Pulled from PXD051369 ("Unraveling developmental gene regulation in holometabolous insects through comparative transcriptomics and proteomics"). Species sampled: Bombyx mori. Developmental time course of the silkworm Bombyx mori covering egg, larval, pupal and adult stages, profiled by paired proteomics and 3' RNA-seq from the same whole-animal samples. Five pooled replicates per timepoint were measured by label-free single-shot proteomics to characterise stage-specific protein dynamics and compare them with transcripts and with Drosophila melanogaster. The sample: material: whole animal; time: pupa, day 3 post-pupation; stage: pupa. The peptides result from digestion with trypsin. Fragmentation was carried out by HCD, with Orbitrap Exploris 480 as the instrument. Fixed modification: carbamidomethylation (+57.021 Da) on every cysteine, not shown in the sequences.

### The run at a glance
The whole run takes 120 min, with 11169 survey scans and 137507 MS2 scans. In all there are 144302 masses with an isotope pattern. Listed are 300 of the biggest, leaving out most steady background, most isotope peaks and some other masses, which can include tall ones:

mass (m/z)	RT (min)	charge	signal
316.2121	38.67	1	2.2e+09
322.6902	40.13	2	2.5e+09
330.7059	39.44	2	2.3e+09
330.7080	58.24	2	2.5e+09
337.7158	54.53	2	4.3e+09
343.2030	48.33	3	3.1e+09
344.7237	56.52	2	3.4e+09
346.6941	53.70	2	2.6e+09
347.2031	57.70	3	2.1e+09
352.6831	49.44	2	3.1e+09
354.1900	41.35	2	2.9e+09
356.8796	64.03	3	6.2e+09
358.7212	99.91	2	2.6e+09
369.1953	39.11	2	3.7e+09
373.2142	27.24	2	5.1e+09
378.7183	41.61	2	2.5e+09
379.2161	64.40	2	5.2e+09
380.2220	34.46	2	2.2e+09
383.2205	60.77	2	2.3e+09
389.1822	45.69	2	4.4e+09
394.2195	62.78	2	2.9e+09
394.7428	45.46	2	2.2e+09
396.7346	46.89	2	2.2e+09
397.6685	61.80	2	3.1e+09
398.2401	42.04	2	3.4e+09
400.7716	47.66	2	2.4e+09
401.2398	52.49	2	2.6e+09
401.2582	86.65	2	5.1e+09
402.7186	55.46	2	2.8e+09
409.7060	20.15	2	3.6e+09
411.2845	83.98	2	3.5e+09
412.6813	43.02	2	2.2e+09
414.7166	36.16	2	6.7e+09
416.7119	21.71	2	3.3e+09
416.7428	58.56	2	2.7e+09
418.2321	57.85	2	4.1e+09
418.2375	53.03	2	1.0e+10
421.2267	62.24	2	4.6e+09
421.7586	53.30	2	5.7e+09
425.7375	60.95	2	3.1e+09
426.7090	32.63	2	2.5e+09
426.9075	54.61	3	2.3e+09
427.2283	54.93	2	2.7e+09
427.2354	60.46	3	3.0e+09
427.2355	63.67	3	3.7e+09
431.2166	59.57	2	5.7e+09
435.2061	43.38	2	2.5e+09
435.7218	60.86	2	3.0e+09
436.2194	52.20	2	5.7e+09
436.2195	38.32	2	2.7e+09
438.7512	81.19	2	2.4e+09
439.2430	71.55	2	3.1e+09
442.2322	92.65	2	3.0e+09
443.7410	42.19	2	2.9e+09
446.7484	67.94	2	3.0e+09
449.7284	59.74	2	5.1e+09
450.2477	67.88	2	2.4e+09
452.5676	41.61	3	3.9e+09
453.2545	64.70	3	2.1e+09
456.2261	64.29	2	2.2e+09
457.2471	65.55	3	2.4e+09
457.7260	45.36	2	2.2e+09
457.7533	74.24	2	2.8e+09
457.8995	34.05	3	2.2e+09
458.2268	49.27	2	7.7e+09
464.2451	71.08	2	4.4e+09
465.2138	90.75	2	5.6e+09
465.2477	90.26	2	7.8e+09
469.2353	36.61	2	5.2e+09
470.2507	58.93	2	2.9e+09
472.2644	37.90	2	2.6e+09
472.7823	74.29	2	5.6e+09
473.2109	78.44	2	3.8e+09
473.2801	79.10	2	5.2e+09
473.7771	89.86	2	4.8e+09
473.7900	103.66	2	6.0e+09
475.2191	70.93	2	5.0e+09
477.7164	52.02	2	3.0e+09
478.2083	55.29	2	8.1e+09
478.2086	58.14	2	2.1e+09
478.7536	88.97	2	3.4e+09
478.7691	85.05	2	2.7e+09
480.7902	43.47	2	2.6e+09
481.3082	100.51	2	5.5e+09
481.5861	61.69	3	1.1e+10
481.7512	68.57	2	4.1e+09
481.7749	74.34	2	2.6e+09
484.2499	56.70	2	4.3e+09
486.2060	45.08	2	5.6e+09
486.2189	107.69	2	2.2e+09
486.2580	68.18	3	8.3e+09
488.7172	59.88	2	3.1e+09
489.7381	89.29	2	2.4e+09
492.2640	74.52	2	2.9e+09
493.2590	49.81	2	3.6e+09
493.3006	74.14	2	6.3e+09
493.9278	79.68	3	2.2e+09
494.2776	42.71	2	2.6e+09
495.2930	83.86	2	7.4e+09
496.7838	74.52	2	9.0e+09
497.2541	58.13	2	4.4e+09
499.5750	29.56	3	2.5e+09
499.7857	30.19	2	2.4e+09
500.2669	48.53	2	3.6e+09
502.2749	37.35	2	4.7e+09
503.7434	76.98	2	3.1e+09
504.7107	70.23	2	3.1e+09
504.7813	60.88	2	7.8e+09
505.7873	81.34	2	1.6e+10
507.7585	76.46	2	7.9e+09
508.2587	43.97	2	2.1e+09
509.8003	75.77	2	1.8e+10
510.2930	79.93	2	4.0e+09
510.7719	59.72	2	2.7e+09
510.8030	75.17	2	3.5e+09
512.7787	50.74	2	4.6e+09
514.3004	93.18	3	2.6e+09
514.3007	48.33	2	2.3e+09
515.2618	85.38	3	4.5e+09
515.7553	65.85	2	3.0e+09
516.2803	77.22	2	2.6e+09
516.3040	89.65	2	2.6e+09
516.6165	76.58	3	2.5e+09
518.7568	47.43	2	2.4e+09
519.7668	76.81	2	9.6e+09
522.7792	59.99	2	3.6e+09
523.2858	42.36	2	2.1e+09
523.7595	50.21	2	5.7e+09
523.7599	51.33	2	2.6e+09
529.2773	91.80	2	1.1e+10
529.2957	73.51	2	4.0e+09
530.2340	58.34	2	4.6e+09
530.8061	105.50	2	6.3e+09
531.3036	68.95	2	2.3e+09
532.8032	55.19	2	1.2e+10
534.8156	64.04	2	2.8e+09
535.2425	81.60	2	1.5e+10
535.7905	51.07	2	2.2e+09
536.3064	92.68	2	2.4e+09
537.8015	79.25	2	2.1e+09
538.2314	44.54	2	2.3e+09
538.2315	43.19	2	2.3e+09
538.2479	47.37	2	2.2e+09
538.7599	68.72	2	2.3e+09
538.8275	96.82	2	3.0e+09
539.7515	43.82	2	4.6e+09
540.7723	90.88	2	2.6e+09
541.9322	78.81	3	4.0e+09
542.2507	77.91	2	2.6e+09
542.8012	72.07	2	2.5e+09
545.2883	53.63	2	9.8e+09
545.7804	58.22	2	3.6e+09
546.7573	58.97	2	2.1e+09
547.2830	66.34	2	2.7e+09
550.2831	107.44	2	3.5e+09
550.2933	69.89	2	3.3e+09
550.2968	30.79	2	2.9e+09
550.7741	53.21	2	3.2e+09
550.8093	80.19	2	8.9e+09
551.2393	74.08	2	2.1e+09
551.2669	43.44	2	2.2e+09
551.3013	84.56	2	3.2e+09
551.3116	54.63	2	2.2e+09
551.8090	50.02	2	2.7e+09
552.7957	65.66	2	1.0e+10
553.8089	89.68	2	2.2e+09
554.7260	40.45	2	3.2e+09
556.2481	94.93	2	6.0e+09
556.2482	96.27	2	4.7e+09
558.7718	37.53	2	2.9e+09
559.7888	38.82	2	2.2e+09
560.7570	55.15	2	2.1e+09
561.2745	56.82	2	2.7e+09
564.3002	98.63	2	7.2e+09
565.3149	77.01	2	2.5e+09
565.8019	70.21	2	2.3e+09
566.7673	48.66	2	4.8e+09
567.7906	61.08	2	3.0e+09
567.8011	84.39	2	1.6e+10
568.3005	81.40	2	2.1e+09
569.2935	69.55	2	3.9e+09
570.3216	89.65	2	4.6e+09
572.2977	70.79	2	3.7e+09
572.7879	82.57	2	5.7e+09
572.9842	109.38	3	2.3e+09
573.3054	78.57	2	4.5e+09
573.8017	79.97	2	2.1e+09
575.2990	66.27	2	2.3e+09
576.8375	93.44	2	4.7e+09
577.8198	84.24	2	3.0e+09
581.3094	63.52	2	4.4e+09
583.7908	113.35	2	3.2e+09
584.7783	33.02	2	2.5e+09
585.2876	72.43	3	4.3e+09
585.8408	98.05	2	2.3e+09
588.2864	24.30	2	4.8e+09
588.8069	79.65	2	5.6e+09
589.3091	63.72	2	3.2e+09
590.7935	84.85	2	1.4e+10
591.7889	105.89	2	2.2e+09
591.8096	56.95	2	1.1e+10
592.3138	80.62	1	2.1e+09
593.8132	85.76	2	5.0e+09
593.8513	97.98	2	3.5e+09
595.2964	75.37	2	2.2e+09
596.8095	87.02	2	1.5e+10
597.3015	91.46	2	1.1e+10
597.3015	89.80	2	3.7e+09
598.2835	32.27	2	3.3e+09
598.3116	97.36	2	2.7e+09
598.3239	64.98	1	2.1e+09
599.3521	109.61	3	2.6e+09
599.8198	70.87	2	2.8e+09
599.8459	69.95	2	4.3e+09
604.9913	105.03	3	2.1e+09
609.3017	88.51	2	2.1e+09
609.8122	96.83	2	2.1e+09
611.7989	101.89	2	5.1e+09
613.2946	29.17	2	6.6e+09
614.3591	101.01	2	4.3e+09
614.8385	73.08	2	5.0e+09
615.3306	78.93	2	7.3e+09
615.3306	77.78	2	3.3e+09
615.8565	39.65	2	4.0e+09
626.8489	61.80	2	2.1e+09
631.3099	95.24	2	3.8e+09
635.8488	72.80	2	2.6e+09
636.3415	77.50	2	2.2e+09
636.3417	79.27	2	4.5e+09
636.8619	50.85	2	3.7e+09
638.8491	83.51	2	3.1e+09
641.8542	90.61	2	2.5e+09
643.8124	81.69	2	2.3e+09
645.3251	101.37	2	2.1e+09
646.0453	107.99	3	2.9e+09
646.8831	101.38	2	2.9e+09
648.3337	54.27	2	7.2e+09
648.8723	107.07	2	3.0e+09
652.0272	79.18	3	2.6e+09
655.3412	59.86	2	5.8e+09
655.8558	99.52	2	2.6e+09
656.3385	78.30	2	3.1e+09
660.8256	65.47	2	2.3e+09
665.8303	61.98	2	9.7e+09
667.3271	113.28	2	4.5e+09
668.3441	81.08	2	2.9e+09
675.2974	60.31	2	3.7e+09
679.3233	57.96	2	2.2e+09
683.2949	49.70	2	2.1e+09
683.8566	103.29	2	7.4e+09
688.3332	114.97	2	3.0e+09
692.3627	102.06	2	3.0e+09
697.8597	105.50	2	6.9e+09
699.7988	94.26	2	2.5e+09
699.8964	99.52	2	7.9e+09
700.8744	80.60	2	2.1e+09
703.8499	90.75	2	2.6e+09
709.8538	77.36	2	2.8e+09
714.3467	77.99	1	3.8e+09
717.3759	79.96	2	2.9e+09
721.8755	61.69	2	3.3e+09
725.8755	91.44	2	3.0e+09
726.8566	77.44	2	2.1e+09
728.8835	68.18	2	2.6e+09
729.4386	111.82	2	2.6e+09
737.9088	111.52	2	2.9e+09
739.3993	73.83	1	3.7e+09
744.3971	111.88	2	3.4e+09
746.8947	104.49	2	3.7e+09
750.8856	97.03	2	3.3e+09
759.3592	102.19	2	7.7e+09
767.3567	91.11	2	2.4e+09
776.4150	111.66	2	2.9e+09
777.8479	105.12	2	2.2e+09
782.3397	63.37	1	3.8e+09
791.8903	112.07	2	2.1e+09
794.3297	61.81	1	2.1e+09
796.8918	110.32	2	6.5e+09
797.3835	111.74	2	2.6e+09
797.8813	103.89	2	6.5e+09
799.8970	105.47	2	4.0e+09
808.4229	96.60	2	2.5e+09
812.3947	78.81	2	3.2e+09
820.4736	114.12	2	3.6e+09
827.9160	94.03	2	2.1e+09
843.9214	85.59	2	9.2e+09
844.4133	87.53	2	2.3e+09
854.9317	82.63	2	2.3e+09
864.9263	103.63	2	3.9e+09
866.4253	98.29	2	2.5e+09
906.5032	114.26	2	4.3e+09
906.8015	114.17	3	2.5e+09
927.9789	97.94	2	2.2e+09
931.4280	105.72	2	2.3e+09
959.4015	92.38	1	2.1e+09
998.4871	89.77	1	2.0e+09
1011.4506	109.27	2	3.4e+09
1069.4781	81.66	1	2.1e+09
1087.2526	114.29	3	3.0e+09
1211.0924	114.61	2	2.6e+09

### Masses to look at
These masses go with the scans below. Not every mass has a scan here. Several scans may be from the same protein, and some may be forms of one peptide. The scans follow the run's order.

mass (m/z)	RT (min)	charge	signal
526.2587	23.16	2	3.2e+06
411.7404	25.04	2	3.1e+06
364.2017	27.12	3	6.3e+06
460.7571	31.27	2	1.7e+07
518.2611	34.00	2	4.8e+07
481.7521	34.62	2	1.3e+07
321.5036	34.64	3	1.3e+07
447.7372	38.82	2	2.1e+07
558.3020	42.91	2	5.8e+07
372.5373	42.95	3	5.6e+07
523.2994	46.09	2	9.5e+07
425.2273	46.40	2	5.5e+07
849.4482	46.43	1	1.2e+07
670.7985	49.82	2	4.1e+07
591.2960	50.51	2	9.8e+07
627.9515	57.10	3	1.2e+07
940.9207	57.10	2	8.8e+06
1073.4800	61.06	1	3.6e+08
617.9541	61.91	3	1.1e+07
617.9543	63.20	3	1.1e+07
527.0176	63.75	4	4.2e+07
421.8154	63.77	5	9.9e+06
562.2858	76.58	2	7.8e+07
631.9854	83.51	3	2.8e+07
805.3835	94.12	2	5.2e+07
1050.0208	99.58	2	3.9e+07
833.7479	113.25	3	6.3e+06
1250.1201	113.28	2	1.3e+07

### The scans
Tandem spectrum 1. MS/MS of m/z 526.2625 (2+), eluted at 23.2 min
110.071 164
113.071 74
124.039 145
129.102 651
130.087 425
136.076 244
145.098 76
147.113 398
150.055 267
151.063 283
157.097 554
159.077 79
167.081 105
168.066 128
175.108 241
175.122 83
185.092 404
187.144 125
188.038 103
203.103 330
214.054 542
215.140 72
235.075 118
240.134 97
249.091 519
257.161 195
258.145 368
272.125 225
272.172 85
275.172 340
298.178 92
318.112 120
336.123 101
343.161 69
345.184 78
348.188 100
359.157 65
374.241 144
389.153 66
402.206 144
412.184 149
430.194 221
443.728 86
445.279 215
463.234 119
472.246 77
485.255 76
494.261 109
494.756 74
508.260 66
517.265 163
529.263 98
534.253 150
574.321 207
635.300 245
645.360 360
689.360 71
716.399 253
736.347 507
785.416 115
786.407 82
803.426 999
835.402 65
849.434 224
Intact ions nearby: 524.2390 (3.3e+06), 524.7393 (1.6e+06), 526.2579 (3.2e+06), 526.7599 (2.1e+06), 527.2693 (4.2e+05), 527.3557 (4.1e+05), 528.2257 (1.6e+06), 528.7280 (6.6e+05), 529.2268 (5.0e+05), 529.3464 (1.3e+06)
Peak identities: y1 147.113 | y2 275.172 | y3 374.241 | y4 445.279 | y5 574.321 | y6 645.360 | y7 716.399 | y8 803.426 | b2 249.091 | b3 336.123 | y1-H2O 129.102 | y1-NH3 130.087 | y2-H2O 257.161 | y2-NH3 258.145 | y8-H2O 785.416 | y8-NH3 786.407 | b2-CH4SO 185.092 | b3-CH4SO 272.125 | b3-H2O 318.112 | b4-CH4SO 343.161 | b4-H2O 389.153 | precursor-CH4SO++ 494.261 | int. SAAE 359.157
Top hit: TM[+15.9949]SAAEAVQK, 90%
Source protein: Aldehyde dehydrogenase (692988, Q2F5I9)
Looks chimeric with: TTITTGENSK, charge 2, m/z 526.27; its peaks: b2 203.103 | y3 348.188 | y5 534.253 | y6 635.300 | y7 736.347 | y8 849.434

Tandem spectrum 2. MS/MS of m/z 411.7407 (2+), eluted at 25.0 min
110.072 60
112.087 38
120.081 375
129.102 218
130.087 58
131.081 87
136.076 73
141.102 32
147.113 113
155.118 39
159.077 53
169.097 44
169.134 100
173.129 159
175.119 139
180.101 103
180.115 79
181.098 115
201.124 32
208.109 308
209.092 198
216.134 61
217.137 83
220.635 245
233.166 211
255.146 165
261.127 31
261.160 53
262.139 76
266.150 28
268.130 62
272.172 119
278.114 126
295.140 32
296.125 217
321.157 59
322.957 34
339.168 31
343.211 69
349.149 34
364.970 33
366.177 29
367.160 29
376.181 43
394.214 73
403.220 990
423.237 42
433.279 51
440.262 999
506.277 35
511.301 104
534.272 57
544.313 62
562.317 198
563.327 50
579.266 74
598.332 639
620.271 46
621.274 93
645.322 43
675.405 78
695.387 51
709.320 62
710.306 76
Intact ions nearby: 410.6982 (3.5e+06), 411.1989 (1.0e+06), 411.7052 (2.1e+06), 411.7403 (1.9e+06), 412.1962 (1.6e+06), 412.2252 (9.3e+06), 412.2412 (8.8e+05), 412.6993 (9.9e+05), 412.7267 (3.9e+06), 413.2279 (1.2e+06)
Peak identities: y1 147.113 | y4 433.279 | y5 562.317 | y6 675.405 | b2 261.160 | y1-H2O 129.102 | y1-NH3 130.087 | y5-H2O 544.313 | a2 233.166 | F immonium 120.081
Top hit: FLEASKK, 95%
Source protein: Aldehyde dehydrogenase (692988, Q2F5I9)
Looks chimeric with: QPSAPAPR, charge 2, m/z 412.23; its peaks: y1 175.119 | y2 272.172 | y3 343.211 | y4 440.262 | y5 511.301 | y6 598.332 | y7 695.387

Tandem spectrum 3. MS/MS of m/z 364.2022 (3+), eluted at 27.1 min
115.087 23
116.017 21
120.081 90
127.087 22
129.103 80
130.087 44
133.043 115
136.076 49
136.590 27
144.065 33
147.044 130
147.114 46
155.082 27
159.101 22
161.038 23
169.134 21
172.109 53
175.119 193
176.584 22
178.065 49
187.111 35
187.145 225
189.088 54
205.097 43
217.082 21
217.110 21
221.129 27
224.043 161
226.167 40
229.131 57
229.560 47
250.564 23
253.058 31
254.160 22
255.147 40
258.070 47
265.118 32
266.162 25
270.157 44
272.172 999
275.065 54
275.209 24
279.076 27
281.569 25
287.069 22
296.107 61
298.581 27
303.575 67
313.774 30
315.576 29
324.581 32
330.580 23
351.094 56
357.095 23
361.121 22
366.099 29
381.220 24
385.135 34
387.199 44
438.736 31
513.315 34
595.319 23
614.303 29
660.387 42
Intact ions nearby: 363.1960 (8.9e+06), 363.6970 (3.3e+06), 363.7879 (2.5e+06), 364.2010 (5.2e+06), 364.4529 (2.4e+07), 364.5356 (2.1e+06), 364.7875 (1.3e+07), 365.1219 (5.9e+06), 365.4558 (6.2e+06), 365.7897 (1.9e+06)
Peak identities: y1 147.114 | y2 275.209 | y4 513.315 | y5 660.387 | y6++ 381.220 | y7++ 438.736 | y1-H2O 129.103 | y1-NH3 130.087 | a2 187.145 | F immonium 120.081
Top hit: TIDTFTHKK, 90%
Source protein: Aldehyde dehydrogenase (692988, Q2F5I9)

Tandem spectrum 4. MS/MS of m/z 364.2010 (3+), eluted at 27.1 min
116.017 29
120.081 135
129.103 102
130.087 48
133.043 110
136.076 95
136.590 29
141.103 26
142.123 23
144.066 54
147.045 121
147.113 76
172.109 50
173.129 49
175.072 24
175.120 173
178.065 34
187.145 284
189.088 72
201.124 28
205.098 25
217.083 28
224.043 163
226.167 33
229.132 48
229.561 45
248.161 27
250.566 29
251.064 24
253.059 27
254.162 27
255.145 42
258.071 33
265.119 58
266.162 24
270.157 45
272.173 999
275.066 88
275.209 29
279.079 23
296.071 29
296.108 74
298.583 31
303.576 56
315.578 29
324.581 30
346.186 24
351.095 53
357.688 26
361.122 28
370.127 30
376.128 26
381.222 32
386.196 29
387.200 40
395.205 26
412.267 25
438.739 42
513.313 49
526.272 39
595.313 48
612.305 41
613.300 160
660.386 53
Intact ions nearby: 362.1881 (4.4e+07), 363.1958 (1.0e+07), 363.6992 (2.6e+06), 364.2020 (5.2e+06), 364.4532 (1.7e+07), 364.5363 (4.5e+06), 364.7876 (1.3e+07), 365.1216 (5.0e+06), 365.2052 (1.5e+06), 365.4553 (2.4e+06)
Same precursor as scan 3 and at about the same time. Shared peaks include that scan's y1, y2, y4, y5, y6++ and y7++.
Peak identities: y1 147.113 | y2 275.209 | y3 412.267 | y4 513.313 | y5 660.386 | y6++ 381.222 | y7++ 438.739 | y1-H2O 129.103 | y1-NH3 130.087 | a2 187.145 | F immonium 120.081
Top hit: TIDTFTHKK, 99%
Source protein: Aldehyde dehydrogenase (692988, Q2F5I9)

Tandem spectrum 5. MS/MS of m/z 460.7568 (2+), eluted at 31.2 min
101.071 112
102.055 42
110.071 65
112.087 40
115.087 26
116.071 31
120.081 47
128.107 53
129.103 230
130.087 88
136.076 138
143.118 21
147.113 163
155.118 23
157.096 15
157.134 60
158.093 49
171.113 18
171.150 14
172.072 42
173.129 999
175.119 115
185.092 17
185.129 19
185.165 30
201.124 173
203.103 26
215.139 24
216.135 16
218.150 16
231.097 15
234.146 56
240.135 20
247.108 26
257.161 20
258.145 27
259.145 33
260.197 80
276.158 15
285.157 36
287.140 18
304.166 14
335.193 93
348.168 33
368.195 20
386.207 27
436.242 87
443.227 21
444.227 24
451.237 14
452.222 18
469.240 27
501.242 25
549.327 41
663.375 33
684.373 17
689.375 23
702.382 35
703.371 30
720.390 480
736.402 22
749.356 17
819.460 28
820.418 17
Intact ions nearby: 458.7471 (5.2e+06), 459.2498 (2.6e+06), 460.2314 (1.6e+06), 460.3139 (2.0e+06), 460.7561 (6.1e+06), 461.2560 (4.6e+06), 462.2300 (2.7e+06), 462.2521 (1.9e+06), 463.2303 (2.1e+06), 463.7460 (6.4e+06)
Peak identities: y1 147.113 | y2 234.146 | y3 335.193 | y4 436.242 | y5 549.327 | y6 663.375 | y7 720.390 | y8 819.460 | b2 201.124 | b3 258.145 | y1-H2O 129.103 | y1-NH3 130.087 | y2-H2O 216.135 | y7-H2O 702.382 | y7-NH3 703.371 | b3-H2O 240.135 | a2 173.129 | int. VG 157.096 | int. GN 172.072 | int. TT-H2O 185.092 | int. TT 203.103 | int. LT 215.139 | int. GNL 285.157 | int. GNLT 386.207
Top hit: TVGNLTTSK, 99%
Source protein: Aldehyde dehydrogenase (692988, Q2F5I9)

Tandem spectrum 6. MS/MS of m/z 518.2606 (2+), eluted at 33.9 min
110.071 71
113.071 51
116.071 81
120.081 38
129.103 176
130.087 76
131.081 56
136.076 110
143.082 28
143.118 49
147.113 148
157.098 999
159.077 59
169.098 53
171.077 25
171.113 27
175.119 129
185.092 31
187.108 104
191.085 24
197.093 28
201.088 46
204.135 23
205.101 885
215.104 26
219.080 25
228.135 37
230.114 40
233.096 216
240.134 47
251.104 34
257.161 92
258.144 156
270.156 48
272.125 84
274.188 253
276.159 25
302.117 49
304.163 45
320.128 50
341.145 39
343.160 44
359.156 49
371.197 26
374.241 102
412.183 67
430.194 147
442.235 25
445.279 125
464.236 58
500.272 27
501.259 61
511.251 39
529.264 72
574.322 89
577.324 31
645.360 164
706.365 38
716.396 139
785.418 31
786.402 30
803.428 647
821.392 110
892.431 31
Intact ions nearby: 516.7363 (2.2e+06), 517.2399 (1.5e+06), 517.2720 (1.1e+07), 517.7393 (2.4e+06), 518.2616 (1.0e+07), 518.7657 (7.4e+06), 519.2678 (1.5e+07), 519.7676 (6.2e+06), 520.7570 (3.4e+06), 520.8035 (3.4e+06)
Against scan 1, the neutral mass is about 16.00 Da lighter. The peaks in common include that scan's y1, y3, y4, y5, y6, y7 and y8. Moved by the same mass: that scan's b3 to 320.128.
Peak identities: y1 147.113 | y3 374.241 | y4 445.279 | y5 574.322 | y6 645.360 | y7 716.396 | y8 803.428 | b2 233.096 | b3 320.128 | y1-H2O 129.103 | y1-NH3 130.087 | y2-H2O 257.161 | y2-NH3 258.144 | y8-H2O 785.418 | y8-NH3 786.402 | b3-H2O 302.117 | a2 205.101 | int. SA-CO 131.081 | int. AA 143.082 | int. AV-CO 143.118 | int. SA 159.077 | int. AV 171.113 | int. MS-CO 191.085 | int. AE 201.088 | int. MS 219.080 | int. VQ 228.135 | int. SAA 230.114 | int. AAE 272.125 | int. AAEA 343.160 | int. SAAE 359.156
Top hit: TMSAAEAVQK, 99%
Source protein: Aldehyde dehydrogenase (692988, Q2F5I9)

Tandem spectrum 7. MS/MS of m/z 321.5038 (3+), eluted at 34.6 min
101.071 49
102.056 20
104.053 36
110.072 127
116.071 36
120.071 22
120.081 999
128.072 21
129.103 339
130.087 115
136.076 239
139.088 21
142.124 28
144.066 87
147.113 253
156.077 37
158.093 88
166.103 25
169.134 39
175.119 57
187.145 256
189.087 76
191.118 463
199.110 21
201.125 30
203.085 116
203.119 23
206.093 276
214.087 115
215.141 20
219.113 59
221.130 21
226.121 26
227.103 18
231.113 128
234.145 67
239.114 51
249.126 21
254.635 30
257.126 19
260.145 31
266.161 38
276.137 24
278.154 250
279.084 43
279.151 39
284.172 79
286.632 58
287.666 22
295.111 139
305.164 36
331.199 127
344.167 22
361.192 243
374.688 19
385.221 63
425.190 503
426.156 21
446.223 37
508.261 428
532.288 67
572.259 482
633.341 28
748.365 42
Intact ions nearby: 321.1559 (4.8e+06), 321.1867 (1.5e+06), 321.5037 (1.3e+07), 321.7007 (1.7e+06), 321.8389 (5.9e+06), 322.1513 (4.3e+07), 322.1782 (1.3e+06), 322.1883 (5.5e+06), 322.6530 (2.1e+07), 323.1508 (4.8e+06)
Against scan 4, this peptide measures about 128.09 Da lighter. Recurring here: scan 4's y1. Moved by the same mass, divided by the ion's charge: that scan's y3 to 284.172 (y2 here), y4 to 385.221 (y3 here), y5 to 532.288 (y4 here), y7++ to 374.688 (y6++ here).
Peak identities: y1 147.113 | y2 284.172 | y3 385.221 | y4 532.288 | y5 633.341 | y6 748.365 | y6++ 374.688 | b2 215.141 | y1-H2O 129.103 | y1-NH3 130.087 | y2-H2O 266.161 | a2 187.145 | H immonium 110.072 | F immonium 120.081
Top hit: TIDTFTHK, 99%
Source protein: Aldehyde dehydrogenase (692988, Q2F5I9)

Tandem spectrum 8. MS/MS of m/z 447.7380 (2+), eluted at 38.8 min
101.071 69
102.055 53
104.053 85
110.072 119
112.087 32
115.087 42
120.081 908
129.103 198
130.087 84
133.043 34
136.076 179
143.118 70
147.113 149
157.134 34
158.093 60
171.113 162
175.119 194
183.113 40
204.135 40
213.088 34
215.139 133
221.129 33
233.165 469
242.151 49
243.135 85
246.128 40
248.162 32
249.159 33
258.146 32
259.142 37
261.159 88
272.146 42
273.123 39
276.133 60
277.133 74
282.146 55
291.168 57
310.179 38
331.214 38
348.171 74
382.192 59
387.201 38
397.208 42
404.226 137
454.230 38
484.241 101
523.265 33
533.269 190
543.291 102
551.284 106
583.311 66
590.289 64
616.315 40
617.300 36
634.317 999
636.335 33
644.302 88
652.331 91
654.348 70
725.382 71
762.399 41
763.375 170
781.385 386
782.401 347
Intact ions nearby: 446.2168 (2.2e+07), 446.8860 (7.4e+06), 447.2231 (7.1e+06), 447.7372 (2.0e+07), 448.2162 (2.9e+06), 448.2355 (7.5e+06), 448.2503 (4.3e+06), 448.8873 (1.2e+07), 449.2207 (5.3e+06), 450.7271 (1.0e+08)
Peak identities: y1 175.119 | y3 404.226 | y4 533.269 | y5 634.317 | y6 781.385 | b2 261.159 | y1-NH3 158.093 | y2-NH3 259.142 | y3-NH3 387.201 | y6-H2O 763.375 | y6-H2O++ 382.192 | a2 233.165 | Q immonium 101.071 | E immonium 102.055 | R-NH3 immonium 112.087 | F immonium 120.081
Top hit: LFTEQTR, 90%
Source protein: Aldehyde dehydrogenase (692988, Q2F5I9)

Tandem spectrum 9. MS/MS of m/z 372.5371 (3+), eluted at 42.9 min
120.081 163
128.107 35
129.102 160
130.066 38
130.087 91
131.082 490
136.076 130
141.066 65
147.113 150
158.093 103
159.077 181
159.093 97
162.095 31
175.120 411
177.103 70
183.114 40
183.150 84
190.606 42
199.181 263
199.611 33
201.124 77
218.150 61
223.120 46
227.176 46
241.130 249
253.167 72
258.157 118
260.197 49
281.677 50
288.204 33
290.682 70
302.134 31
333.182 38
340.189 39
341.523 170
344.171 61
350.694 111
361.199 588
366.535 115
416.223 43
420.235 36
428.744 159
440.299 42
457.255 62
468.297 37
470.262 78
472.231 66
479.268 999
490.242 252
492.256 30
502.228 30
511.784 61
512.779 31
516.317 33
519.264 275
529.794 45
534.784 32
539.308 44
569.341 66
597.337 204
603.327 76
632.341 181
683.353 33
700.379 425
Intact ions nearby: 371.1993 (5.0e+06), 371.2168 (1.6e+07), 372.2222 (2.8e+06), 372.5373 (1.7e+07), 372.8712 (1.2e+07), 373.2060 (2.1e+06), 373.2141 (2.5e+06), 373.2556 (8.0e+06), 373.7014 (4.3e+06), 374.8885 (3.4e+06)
Peak identities: y1 175.120 | y2 361.199 | y3 490.242 | y4 603.327 | y5 700.379 | y5++ 350.694 | y6++ 428.744 | y7++ 479.268 | y8++ 529.794 | b2 159.077 | b4 416.223 | y1-NH3 158.093 | y2-NH3 344.171 | y3-H2O 472.231 | y5-NH3 683.353 | y6-NH3++ 420.235 | y7-H2O++ 470.262 | b2-H2O 141.066 | b4-H2O++ 199.611 | a2 131.082 | precursor-H2O+++ 366.535 | int. TR 258.157 | int. PIE 340.189 | int. TRPI 468.297 | W immonium 159.093
Top hit: GTTRPIEWR, 99%
Source protein: Aldehyde dehydrogenase (692988, Q2F5I9)

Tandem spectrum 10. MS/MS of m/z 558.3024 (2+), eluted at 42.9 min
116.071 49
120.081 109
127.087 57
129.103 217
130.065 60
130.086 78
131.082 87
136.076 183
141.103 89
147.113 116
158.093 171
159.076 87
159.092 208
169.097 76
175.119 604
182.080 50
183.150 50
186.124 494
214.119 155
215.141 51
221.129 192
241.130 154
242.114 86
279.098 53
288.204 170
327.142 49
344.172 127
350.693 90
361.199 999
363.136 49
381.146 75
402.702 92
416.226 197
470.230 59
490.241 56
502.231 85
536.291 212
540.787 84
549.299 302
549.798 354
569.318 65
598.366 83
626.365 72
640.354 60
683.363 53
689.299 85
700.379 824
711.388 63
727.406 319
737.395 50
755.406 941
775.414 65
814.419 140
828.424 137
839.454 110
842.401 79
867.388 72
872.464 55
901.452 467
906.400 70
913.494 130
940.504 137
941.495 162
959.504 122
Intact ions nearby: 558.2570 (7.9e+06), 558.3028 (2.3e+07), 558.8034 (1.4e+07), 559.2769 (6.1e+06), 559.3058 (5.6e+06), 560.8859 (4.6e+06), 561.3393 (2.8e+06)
Same neutral mass as scan 9, at another charge and at about the same time. Recurring here: that scan's b2, b4, y1, y2, y3, y5 and y5++.
Peak identities: y1 175.119 | y2 361.199 | y3 490.241 | y5 700.379 | y5++ 350.693 | b2 159.076 | b4 416.226 | b6 626.365 | b7 755.406 | y1-NH3 158.093 | y2-NH3 344.172 | y6-NH3 839.454 | y7-NH3 940.504 | b3-H2O 242.114 | b7-H2O 737.395 | a2 131.082 | a6 598.366 | a7 727.406 | precursor-H2O++ 549.299 | W immonium 159.092 | precursor-H2O++ 13C 549.798
Top hit: GTTRPIEWR, 99%
Source protein: Aldehyde dehydrogenase (692988, Q2F5I9)

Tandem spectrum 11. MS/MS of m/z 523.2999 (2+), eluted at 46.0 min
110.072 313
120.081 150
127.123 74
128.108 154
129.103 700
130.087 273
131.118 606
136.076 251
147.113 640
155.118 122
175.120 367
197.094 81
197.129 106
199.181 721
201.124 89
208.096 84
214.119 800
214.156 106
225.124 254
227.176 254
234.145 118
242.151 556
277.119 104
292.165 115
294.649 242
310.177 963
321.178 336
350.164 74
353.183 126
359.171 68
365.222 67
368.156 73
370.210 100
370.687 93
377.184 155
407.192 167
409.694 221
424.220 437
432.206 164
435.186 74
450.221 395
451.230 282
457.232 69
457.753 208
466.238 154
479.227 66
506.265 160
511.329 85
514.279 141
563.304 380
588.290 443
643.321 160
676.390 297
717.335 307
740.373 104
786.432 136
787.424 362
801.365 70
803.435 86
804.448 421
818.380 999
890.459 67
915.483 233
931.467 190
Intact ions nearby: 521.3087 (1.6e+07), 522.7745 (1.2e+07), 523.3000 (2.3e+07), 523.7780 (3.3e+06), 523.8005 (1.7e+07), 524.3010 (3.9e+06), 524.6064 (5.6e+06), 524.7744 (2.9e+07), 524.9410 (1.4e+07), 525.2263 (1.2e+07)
Peak identities: y1 147.113 | y2 234.145 | y3 321.178 | y4 450.221 | y5 563.304 | y6 676.390 | y7 804.448 | b2 242.151 | b3 370.210 | y1-H2O 129.103 | y1-NH3 130.087 | y4-H2O 432.206 | y7-H2O 786.432 | y7-NH3 787.424 | y8-NH3 915.483 | y8-H2O++ 457.753 | b2-NH3 225.124 | b3-NH3 353.183 | a2 214.156
Top hit: LQQLIESSK, 99%
Source protein: Aldehyde dehydrogenase (692988, Q2F5I9)

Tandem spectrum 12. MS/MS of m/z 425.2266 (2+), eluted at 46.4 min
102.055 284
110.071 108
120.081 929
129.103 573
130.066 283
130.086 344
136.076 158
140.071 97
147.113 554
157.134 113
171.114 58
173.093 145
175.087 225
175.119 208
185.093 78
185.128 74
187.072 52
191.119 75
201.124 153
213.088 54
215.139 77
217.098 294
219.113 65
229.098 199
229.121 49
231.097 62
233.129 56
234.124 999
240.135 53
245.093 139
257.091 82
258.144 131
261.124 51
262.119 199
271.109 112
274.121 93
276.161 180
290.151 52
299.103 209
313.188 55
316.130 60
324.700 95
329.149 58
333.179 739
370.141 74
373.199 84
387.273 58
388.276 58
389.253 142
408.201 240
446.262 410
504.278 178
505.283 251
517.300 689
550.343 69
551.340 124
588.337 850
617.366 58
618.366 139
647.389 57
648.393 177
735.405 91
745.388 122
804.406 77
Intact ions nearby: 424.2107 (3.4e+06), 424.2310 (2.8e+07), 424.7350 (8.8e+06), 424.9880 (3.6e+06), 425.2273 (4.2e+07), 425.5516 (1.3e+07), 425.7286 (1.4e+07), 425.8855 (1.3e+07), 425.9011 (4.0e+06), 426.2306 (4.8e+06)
Peak identities: y1 147.113 | y3 333.179 | y4 446.262 | y5 517.300 | y6 588.337 | y7 735.405 | b2 262.119 | y1-H2O 129.103 | y1-NH3 130.086 | y2-H2O 258.144 | b2-NH3 245.093 | b3-NH3 316.130 | a2 234.124 | int. AI-CO 157.134 | int. IG 171.114 | int. AI 185.128 | int. GE 187.072 | int. FA-CO 191.119 | int. FA 219.113 | int. FAA 290.151 | int. AAIG 313.188 | E immonium 102.055 | F immonium 120.081
Top hit: NFAAIGEK, 99%
Source protein: Aldehyde dehydrogenase (692988, Q2F5I9)

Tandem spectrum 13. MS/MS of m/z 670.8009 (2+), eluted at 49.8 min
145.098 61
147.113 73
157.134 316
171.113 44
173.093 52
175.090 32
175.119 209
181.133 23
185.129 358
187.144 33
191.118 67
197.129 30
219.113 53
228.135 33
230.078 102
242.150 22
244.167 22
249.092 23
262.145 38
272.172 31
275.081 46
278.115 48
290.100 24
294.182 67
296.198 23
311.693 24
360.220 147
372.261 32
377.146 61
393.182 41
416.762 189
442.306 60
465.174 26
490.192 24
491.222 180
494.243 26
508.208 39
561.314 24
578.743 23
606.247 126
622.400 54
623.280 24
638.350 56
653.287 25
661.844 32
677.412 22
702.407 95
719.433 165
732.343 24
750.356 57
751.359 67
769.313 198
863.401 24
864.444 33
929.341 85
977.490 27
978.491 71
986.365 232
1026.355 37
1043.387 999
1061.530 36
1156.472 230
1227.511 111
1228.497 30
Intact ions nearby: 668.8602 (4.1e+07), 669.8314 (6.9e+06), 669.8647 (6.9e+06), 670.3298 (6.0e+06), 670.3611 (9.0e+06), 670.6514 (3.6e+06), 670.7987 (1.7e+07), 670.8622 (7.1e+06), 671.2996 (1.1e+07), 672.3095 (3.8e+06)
Peak identities: y1 175.119 | y4 491.222 | y5 606.247 | y6 769.313 | y7 929.341 | y7++ 465.174 | y8 986.365 | y9 1043.387 | y10 1156.472 | y10++ 578.743 | y11 1227.511 | b2 185.129 | y9-NH3 1026.355 | a2 157.134 | int. IG 171.113 | int. IGG 228.135 | int. ND 230.078 | int. AIG 242.150 | int. GGC 275.081
Top hit: IAIGGCYDSNDR, 99%
Source protein: Aldehyde dehydrogenase (692988, Q2F5I9)

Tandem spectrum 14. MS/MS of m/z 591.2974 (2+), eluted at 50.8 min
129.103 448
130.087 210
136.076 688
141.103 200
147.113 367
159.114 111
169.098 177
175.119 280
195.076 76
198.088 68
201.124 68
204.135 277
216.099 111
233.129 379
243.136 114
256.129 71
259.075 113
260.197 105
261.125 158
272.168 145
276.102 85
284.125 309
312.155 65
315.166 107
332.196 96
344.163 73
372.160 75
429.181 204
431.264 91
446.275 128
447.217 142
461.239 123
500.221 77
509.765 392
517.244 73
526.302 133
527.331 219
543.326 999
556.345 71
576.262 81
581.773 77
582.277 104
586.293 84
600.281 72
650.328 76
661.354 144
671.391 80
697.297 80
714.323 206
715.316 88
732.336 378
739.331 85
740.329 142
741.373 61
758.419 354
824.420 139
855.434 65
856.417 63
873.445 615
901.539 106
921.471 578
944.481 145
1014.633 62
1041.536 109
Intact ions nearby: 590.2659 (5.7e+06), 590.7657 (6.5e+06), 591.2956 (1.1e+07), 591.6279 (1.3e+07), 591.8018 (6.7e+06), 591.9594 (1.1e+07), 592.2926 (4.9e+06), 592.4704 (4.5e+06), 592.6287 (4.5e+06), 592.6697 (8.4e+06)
Peak identities: y1 147.113 | y2 260.197 | y4 431.264 | y6 661.354 | y7 824.420 | y8 921.471 | y8++ 461.239 | y9++ 509.765 | b2 261.125 | y1-H2O 129.103 | y1-NH3 130.087 | a2 233.129 | Y immonium 136.076
Top hit: YPPYTEGNLK, 99%
Source protein: Aldehyde dehydrogenase (692988, Q2F5I9)

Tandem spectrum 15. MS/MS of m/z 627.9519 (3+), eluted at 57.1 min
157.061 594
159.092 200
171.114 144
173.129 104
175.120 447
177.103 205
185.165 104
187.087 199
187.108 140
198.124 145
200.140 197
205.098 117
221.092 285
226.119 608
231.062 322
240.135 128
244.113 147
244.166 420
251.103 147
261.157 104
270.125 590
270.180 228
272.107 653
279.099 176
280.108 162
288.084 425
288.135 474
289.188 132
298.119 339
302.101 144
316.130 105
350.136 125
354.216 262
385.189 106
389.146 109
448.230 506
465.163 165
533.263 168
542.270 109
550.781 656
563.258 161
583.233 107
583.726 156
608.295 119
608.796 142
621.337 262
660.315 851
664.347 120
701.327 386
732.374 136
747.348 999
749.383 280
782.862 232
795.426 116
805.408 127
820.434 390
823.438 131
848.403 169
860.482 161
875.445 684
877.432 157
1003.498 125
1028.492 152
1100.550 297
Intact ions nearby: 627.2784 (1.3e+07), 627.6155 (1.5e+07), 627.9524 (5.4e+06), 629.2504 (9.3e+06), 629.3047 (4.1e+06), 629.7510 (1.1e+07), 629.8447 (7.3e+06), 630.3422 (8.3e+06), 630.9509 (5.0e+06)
Peak identities: y1 175.120 | y3 448.230 | y4 563.258 | y5 660.315 | y6 747.348 | y7 875.445 | y8 1003.498 | y9 1100.550 | y9++ 550.781 | y10++ 608.295 | y12++ 701.327 | y13++ 782.862 | b2 316.130 | y9-NH3++ 542.270 | b2-H2O 298.119 | a2 288.135 | int. GED 302.101 | int. YGE 350.136 | int. PQK 354.216 | int. YGED 465.163 | W immonium 159.092 | y10++ 13C 608.796
Top hit: EWYGEDPQKSPDLCR as its M+2 isotope, 99%
Source protein: Aldehyde dehydrogenase (692988, Q2F5I9)

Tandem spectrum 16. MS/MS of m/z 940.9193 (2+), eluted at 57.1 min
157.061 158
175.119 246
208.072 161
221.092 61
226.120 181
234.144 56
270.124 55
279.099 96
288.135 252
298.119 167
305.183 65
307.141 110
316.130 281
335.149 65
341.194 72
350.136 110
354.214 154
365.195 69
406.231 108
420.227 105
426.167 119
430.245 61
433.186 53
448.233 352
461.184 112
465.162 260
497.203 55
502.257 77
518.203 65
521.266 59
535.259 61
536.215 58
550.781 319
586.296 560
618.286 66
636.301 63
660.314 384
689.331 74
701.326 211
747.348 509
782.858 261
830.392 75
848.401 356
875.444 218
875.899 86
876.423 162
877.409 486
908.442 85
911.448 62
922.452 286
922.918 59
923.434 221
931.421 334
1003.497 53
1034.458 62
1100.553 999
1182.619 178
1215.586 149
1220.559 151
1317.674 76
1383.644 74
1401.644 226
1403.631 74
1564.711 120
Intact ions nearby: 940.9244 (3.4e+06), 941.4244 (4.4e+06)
Peak identities: y1 175.119 | y2 335.149 | y3 448.233 | y5 660.314 | y6 747.348 | y7 875.444 | y8 1003.497 | y8++ 502.257 | y9 1100.553 | y9++ 550.781 | y10 1215.586 | y12 1401.644 | y12++ 701.326 | y13 1564.711 | y13++ 782.858 | y14++ 875.899 | b2 316.130 | b4 536.215 | y12-H2O 1383.644 | b2-H2O 298.119 | b3-H2O 461.184 | b4-H2O 518.203 | a2 288.135 | precursor-H2O++ 931.421 | int. YG 221.092 | int. PQ 226.120 | int. YGE 350.136 | int. PQK 354.214 | int. YGED 465.162
Top hit: EWYGEDPQKSPDLCR as its M+1 isotope, 99%
Source protein: Aldehyde dehydrogenase (692988, Q2F5I9)

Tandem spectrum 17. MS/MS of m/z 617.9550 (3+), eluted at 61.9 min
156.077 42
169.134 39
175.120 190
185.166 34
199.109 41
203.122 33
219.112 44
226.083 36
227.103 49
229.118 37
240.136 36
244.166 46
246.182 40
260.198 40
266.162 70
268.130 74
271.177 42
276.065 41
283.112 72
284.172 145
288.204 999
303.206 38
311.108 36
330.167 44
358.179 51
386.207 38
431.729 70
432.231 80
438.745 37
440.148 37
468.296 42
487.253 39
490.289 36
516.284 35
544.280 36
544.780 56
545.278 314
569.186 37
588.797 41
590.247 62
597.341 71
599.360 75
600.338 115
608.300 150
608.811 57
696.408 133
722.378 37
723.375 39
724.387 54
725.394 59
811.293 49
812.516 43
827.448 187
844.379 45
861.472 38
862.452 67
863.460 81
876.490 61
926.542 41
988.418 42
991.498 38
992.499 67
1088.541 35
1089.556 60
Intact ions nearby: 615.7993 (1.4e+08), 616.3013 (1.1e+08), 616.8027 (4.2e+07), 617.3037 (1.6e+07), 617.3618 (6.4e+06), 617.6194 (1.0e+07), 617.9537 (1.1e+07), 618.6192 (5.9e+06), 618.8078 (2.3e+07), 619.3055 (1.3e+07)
Peak identities: y2 284.172 | y4 468.296 | y5 597.341 | y6 696.408 | y7 827.448 | b2 311.108 | b3 440.148 | b4 569.186 | b6 811.293 | y2-H2O 266.162 | a2 283.112
Top hit: M[+15.9949]YEENQNVMVEALHK as its M+1 isotope, 99%
Source protein: Aldehyde dehydrogenase (692988, Q2F5I9)

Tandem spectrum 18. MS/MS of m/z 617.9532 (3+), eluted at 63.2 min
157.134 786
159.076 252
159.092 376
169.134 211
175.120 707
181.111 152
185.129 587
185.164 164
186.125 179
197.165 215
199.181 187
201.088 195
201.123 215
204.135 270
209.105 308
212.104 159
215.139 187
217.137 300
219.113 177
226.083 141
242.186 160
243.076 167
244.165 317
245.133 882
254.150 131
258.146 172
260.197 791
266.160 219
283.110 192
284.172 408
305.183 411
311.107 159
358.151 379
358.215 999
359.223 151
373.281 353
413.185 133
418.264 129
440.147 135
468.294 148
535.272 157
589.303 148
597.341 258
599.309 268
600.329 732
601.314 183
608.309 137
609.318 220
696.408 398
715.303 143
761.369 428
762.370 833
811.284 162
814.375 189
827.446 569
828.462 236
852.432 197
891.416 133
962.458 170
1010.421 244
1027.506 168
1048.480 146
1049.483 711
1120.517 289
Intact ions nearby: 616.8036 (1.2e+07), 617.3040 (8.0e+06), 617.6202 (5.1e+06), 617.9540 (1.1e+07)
Peak identities: y2 284.172 | y4 468.294 | y5 597.341 | y6 696.408 | y7 827.446 | b2 311.107 | b3 440.147 | b6 811.284 | y2-H2O 266.160 | y13-NH3++ 762.370 | a2 283.110
Top hit: M[+15.9949]YEENQNVMVEALHK as its M+1 isotope, 98%
Source protein: Aldehyde dehydrogenase (692988, Q2F5I9)

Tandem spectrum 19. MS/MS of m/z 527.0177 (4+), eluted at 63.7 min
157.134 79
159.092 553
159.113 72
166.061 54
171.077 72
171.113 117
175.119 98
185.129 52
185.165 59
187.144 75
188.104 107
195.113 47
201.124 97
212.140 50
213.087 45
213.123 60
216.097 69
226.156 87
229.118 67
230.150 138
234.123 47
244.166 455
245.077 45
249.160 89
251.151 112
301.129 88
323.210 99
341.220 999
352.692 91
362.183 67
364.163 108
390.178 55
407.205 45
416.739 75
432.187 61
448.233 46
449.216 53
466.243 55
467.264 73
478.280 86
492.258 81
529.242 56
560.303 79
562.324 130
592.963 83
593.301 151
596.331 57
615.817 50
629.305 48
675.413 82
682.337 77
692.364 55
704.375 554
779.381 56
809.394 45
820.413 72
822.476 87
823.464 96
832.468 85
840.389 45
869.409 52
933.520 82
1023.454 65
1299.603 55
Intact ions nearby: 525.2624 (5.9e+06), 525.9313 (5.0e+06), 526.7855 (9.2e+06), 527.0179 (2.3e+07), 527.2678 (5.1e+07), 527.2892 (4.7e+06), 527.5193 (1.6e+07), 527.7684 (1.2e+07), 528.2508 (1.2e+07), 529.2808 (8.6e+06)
Peak identities: y2 244.166 | y3 341.220 | y3++ 171.113 | y4 478.280 | y6 704.375 | y6++ 352.692 | y7 832.468 | y7++ 416.739 | y8 933.520 | y8++ 467.264 | y9++ 560.303 | y11++ 682.337 | y13++ 820.413 | y14+++ 592.963 | b2 216.097 | b4 466.243 | b5 629.305 | y2-H2O 226.156 | y3-H2O 323.210 | y10-H2O++ 615.817 | b4-H2O 448.233 | b4-NH3 449.216 | b7-NH3 840.389 | a2 188.104 | int. PP 195.113 | int. LD-CO 201.124 | int. TK-H2O 212.140 | int. LD 229.118 | int. TK 230.150 | int. DE 245.077 | int. LH 251.151 | int. HY 301.129 | int. PEH 364.163 | int. KPEH 492.258 | int. HYLD 529.242 | W immonium 159.092 | y14+++ 13C 593.301
Top hit: NTLHYLDEWTKPEHPPK, 99%
Source protein: Aldehyde dehydrogenase (692988, Q2F5I9)

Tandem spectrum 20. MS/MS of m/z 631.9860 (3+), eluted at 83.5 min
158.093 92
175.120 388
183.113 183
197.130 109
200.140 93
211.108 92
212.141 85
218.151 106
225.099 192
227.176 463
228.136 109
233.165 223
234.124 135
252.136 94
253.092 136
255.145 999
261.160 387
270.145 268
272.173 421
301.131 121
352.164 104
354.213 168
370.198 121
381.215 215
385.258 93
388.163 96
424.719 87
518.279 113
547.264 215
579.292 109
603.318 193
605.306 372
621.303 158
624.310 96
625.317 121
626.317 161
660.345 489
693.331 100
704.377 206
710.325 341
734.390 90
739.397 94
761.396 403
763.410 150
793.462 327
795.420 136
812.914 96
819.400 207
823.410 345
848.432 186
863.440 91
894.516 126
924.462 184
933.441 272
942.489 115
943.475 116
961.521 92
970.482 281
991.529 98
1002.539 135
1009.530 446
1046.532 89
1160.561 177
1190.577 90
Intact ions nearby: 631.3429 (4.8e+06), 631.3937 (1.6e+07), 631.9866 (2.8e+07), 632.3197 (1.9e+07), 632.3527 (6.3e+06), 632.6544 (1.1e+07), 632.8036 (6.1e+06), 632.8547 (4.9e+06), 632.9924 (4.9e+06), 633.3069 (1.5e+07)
Peak identities: y1 175.120 | y6 603.318 | y7 660.345 | y8 761.396 | y9 924.462 | b4 547.264 | b5 710.325 | b6 823.410 | b7 970.482 | y1-NH3 158.093 | a6 795.420 | a7 942.489
Top hit: QRFDYIFYTGGTNVGR, 90%
Source protein: Aldehyde dehydrogenase (692988, Q2F5I9)

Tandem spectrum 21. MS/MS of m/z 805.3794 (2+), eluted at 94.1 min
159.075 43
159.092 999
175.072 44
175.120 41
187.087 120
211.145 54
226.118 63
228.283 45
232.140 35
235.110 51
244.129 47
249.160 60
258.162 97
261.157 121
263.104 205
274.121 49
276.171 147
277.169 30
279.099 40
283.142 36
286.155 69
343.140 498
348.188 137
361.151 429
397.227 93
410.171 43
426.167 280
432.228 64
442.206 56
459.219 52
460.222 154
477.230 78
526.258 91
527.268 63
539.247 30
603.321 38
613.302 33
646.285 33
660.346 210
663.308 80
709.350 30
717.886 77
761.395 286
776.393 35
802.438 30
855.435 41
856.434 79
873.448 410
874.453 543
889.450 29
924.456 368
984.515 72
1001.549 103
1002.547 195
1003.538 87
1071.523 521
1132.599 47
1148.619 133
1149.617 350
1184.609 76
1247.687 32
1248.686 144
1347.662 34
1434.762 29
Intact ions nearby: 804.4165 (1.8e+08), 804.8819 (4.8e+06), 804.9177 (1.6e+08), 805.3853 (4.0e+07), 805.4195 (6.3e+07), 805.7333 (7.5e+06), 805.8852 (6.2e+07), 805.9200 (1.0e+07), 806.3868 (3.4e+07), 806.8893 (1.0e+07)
Against scan 20, this peptide measures about 284.19 Da lighter. Recurring here: scan 20's y1, y6, y7, y8 and y9.
Peak identities: y1 175.120 | y2 232.140 | y6 603.321 | y7 660.346 | y8 761.395 | y9 924.456 | y10 1071.523 | y11 1184.609 | y12 1347.662 | b2 263.104 | b3 426.167 | b4 539.247 | y10-H2O++ 527.268 | a2 235.110
Top hit: FDYIFYTGGTNVGR, 90%
Source protein: Aldehyde dehydrogenase (692988, Q2F5I9)
Looks chimeric with: SSWVFKPLWESNK, charge 2, m/z 804.42; its peaks: b2 175.072 | y2 261.157 | y3 348.188 | b3 361.151 | b4 460.222 | y4 477.230 | y5 663.308 | y6 776.393 | y7 873.448 | y8 1001.549 | y9 1148.619 | y10 1247.687

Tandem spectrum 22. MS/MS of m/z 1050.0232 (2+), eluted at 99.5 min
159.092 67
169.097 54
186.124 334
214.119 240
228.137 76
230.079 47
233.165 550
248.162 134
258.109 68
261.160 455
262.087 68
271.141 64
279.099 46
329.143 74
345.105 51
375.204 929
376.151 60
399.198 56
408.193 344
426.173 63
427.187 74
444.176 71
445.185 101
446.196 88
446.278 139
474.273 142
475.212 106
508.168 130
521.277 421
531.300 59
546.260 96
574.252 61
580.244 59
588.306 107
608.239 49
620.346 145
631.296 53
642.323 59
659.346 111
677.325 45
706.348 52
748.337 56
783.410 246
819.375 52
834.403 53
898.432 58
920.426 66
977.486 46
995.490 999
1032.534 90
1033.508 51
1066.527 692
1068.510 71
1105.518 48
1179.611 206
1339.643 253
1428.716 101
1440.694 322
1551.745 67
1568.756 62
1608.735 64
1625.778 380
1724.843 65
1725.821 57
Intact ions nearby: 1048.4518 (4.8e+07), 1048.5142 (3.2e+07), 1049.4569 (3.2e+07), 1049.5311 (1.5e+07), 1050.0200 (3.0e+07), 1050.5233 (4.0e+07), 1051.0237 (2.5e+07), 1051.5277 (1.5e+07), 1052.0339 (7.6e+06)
Peak identities: y2 248.162 | y3 408.193 | y4 521.277 | y5 620.346 | y6 783.410 | y7 898.432 | y8 995.490 | y9 1066.527 | y10 1179.611 | y11 1339.643 | y12 1440.694 | y13 1568.756 | y14 1625.778 | y15 1724.843 | b2 261.160 | b3 375.204 | b4 474.273 | b5 531.300 | b8 920.426 | b9 1033.508 | y8-H2O 977.486 | y14-NH3 1608.735 | b6-NH3 642.323 | a2 233.165 | a4 446.278 | int. AP 169.097 | int. NV-CO 186.124 | int. NV 214.119 | int. IN 228.137 | int. TC 262.087 | int. NVG 271.141 | int. DY 279.099 | int. PDY 376.151 | int. NVGQ 399.198 | int. PDYVL 588.306 | int. PDYVLC 748.337
Top hit: FINVGQTCIAPDYVLCTK, 99%
Source protein: Aldehyde dehydrogenase (692988, Q2F5I9)

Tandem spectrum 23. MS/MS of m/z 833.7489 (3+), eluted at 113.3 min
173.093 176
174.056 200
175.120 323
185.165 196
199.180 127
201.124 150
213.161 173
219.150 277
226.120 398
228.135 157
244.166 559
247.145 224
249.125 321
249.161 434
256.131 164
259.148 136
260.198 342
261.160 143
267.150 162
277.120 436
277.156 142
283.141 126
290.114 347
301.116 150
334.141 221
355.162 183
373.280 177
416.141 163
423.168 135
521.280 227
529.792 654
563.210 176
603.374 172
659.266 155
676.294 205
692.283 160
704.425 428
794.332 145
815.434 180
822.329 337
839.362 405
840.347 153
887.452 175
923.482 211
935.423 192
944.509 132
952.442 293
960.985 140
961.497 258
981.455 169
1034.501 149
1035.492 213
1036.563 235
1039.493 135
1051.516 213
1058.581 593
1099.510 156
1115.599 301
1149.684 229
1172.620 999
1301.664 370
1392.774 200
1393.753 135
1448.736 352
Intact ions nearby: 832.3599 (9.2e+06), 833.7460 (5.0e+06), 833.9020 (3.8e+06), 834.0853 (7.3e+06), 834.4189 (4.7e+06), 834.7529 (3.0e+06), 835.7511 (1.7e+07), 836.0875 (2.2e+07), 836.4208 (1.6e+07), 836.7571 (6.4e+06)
Peak identities: y2 260.198 | y3 373.280 | y5 603.374 | y6 704.425 | y9 1058.581 | y9++ 529.792 | y10 1115.599 | y11 1172.620 | y12 1301.664 | y13 1448.736 | b2 277.156 | b7 839.362 | b8 952.442 | b9 1051.516 | y9-NH3++ 521.280 | b2-H2O 259.148 | b7-NH3 822.329 | b8-NH3 935.423 | a2 249.161 | int. IV-CO 185.165 | int. IV 213.161 | int. VF-CO 219.150 | int. PQ 226.120 | int. VF 247.145 | int. FE-CO 249.125 | int. FI 261.160 | int. FE 277.120 | int. GPQ 283.141 | int. NDA 301.116 | int. DAF 334.141 | int. PQE 355.162 | int. DNDA 416.141
Top hit: YLDNDAFIVFEGGPQETTELLK, 99%
Source protein: Aldehyde dehydrogenase (692988, Q2F5I9)

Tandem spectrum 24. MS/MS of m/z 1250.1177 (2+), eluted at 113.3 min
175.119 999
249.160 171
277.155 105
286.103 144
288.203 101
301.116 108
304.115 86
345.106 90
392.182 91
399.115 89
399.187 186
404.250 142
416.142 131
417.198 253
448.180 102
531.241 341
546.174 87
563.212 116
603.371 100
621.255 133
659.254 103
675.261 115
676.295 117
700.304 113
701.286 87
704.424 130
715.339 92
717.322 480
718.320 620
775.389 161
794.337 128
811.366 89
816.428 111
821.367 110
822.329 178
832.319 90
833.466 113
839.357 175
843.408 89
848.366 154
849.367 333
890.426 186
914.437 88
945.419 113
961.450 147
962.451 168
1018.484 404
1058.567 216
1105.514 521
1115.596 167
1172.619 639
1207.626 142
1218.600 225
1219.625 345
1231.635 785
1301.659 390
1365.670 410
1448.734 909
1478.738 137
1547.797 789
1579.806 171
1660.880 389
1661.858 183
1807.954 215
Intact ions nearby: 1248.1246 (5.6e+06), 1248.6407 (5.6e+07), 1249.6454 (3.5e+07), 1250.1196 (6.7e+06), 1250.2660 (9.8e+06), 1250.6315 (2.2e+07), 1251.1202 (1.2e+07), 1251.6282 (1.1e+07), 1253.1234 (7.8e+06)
Same neutral mass as scan 23, at another charge and at about the same time. Recurring here: that scan's b7, y5, y6, y9, y10, y11, y12 and y13.
Peak identities: y5 603.371 | y6 704.424 | y7 833.466 | y9 1058.567 | y10 1115.596 | y11 1172.619 | y12 1301.659 | y13 1448.734 | y14 1547.797 | y15 1660.880 | y16 1807.954 | b2 277.155 | b3 392.182 | b5 621.255 | b7 839.357 | y7-NH3 816.428 | b6-NH3 675.261 | b7-NH3 822.329 | a2 249.160 | a7 811.366 | int. NDA 301.116 | int. DND 345.106 | int. DNDA 416.142 | int. NDAF 448.180
Top hit: YLDNDAFIVFEGGPQETTELLK, 99%
Source protein: Aldehyde dehydrogenase (692988, Q2F5I9)

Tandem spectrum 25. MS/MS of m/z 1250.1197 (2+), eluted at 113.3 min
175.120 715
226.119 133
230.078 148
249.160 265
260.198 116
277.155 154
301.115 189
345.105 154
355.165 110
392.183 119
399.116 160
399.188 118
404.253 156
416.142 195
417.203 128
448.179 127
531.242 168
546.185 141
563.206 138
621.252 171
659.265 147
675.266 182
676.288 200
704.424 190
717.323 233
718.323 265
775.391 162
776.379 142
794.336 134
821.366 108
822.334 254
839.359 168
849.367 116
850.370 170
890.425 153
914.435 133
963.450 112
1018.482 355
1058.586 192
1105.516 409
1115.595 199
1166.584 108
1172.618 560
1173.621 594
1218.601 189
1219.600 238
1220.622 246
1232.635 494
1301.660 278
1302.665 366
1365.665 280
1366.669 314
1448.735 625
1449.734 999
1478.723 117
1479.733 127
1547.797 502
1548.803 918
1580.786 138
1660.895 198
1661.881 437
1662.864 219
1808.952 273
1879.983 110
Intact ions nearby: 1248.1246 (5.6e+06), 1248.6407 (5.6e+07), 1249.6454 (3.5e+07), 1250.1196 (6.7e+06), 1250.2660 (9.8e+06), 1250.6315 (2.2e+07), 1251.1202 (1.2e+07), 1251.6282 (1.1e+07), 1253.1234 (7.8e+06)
Same neutral mass as scan 23, at another charge and at about the same time. Shared peaks include scan 23's b2, b7, y2, y6, y10, y11, y12 and y13.
Peak identities: y2 260.198 | y6 704.424 | y10 1115.595 | y11 1172.618 | y12 1301.660 | y13 1448.735 | y14 1547.797 | y15 1660.895 | b2 277.155 | b3 392.183 | b5 621.252 | b7 839.359 | b6-NH3 675.266 | b7-NH3 822.334 | a2 249.160 | int. NDA 301.115 | int. DND 345.105 | int. PQE 355.165 | int. DNDA 416.142 | y11 13C 1173.621 | y12 13C 1302.665 | y13 13C 1449.734 | y14 13C 1548.803
Top hit: YLDNDAFIVFEGGPQETTELLK, 99%
Source protein: Aldehyde dehydrogenase (692988, Q2F5I9)

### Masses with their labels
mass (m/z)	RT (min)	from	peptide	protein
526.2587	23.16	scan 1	TM[+15.9949]SAAEAVQK	Aldehyde dehydrogenase (Q2F5I9)
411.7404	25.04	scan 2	FLEASKK	Aldehyde dehydrogenase (Q2F5I9)
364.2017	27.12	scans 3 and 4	TIDTFTHKK	Aldehyde dehydrogenase (Q2F5I9)
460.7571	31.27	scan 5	TVGNLTTSK	Aldehyde dehydrogenase (Q2F5I9)
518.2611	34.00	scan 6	TMSAAEAVQK	Aldehyde dehydrogenase (Q2F5I9)
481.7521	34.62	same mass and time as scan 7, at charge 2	TIDTFTHK	Aldehyde dehydrogenase (Q2F5I9)
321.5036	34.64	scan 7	TIDTFTHK	Aldehyde dehydrogenase (Q2F5I9)
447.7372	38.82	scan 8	LFTEQTR	Aldehyde dehydrogenase (Q2F5I9)
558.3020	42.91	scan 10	GTTRPIEWR	Aldehyde dehydrogenase (Q2F5I9)
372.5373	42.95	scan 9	GTTRPIEWR	Aldehyde dehydrogenase (Q2F5I9)
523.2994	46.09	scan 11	LQQLIESSK	Aldehyde dehydrogenase (Q2F5I9)
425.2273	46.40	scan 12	NFAAIGEK	Aldehyde dehydrogenase (Q2F5I9)
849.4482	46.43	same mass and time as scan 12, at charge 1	NFAAIGEK	Aldehyde dehydrogenase (Q2F5I9)
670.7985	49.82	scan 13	IAIGGCYDSNDR	Aldehyde dehydrogenase (Q2F5I9)
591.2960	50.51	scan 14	YPPYTEGNLK	Aldehyde dehydrogenase (Q2F5I9)
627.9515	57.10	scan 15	EWYGEDPQKSPDLCR as its M+2 isotope	Aldehyde dehydrogenase (Q2F5I9)
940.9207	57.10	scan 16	EWYGEDPQKSPDLCR as its M+1 isotope	Aldehyde dehydrogenase (Q2F5I9)
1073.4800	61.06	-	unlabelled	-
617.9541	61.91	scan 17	M[+15.9949]YEENQNVMVEALHK as its M+1 isotope	Aldehyde dehydrogenase (Q2F5I9)
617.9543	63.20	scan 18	M[+15.9949]YEENQNVMVEALHK as its M+1 isotope	Aldehyde dehydrogenase (Q2F5I9)
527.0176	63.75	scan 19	NTLHYLDEWTKPEHPPK	Aldehyde dehydrogenase (Q2F5I9)
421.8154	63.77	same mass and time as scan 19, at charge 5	NTLHYLDEWTKPEHPPK	Aldehyde dehydrogenase (Q2F5I9)
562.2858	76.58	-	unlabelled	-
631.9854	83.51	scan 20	QRFDYIFYTGGTNVGR	Aldehyde dehydrogenase (Q2F5I9)
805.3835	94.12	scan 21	FDYIFYTGGTNVGR	Aldehyde dehydrogenase (Q2F5I9)
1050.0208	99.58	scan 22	FINVGQTCIAPDYVLCTK	Aldehyde dehydrogenase (Q2F5I9)
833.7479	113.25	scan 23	YLDNDAFIVFEGGPQETTELLK	Aldehyde dehydrogenase (Q2F5I9)
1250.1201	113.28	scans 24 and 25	YLDNDAFIVFEGGPQETTELLK	Aldehyde dehydrogenase (Q2F5I9)

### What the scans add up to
- Scans 1, 2, 3, 4, 5, 6, 7, 8, 9, 10, 11, 12, 13, 14, 15, 16, 17, 18, 19, 20, 21, 22, 23, 24 and 25: 18 peptides of Aldehyde dehydrogenase (692988, Q2F5I9). These scans cover residues 2-10, 13-22, 30-38, 48-62, 85-101, 169-206, 249-266, 272-278, 282-296, 306-314, 317-328, 390-396, 432-440, 446-453 and 459-468 of its 512 residues.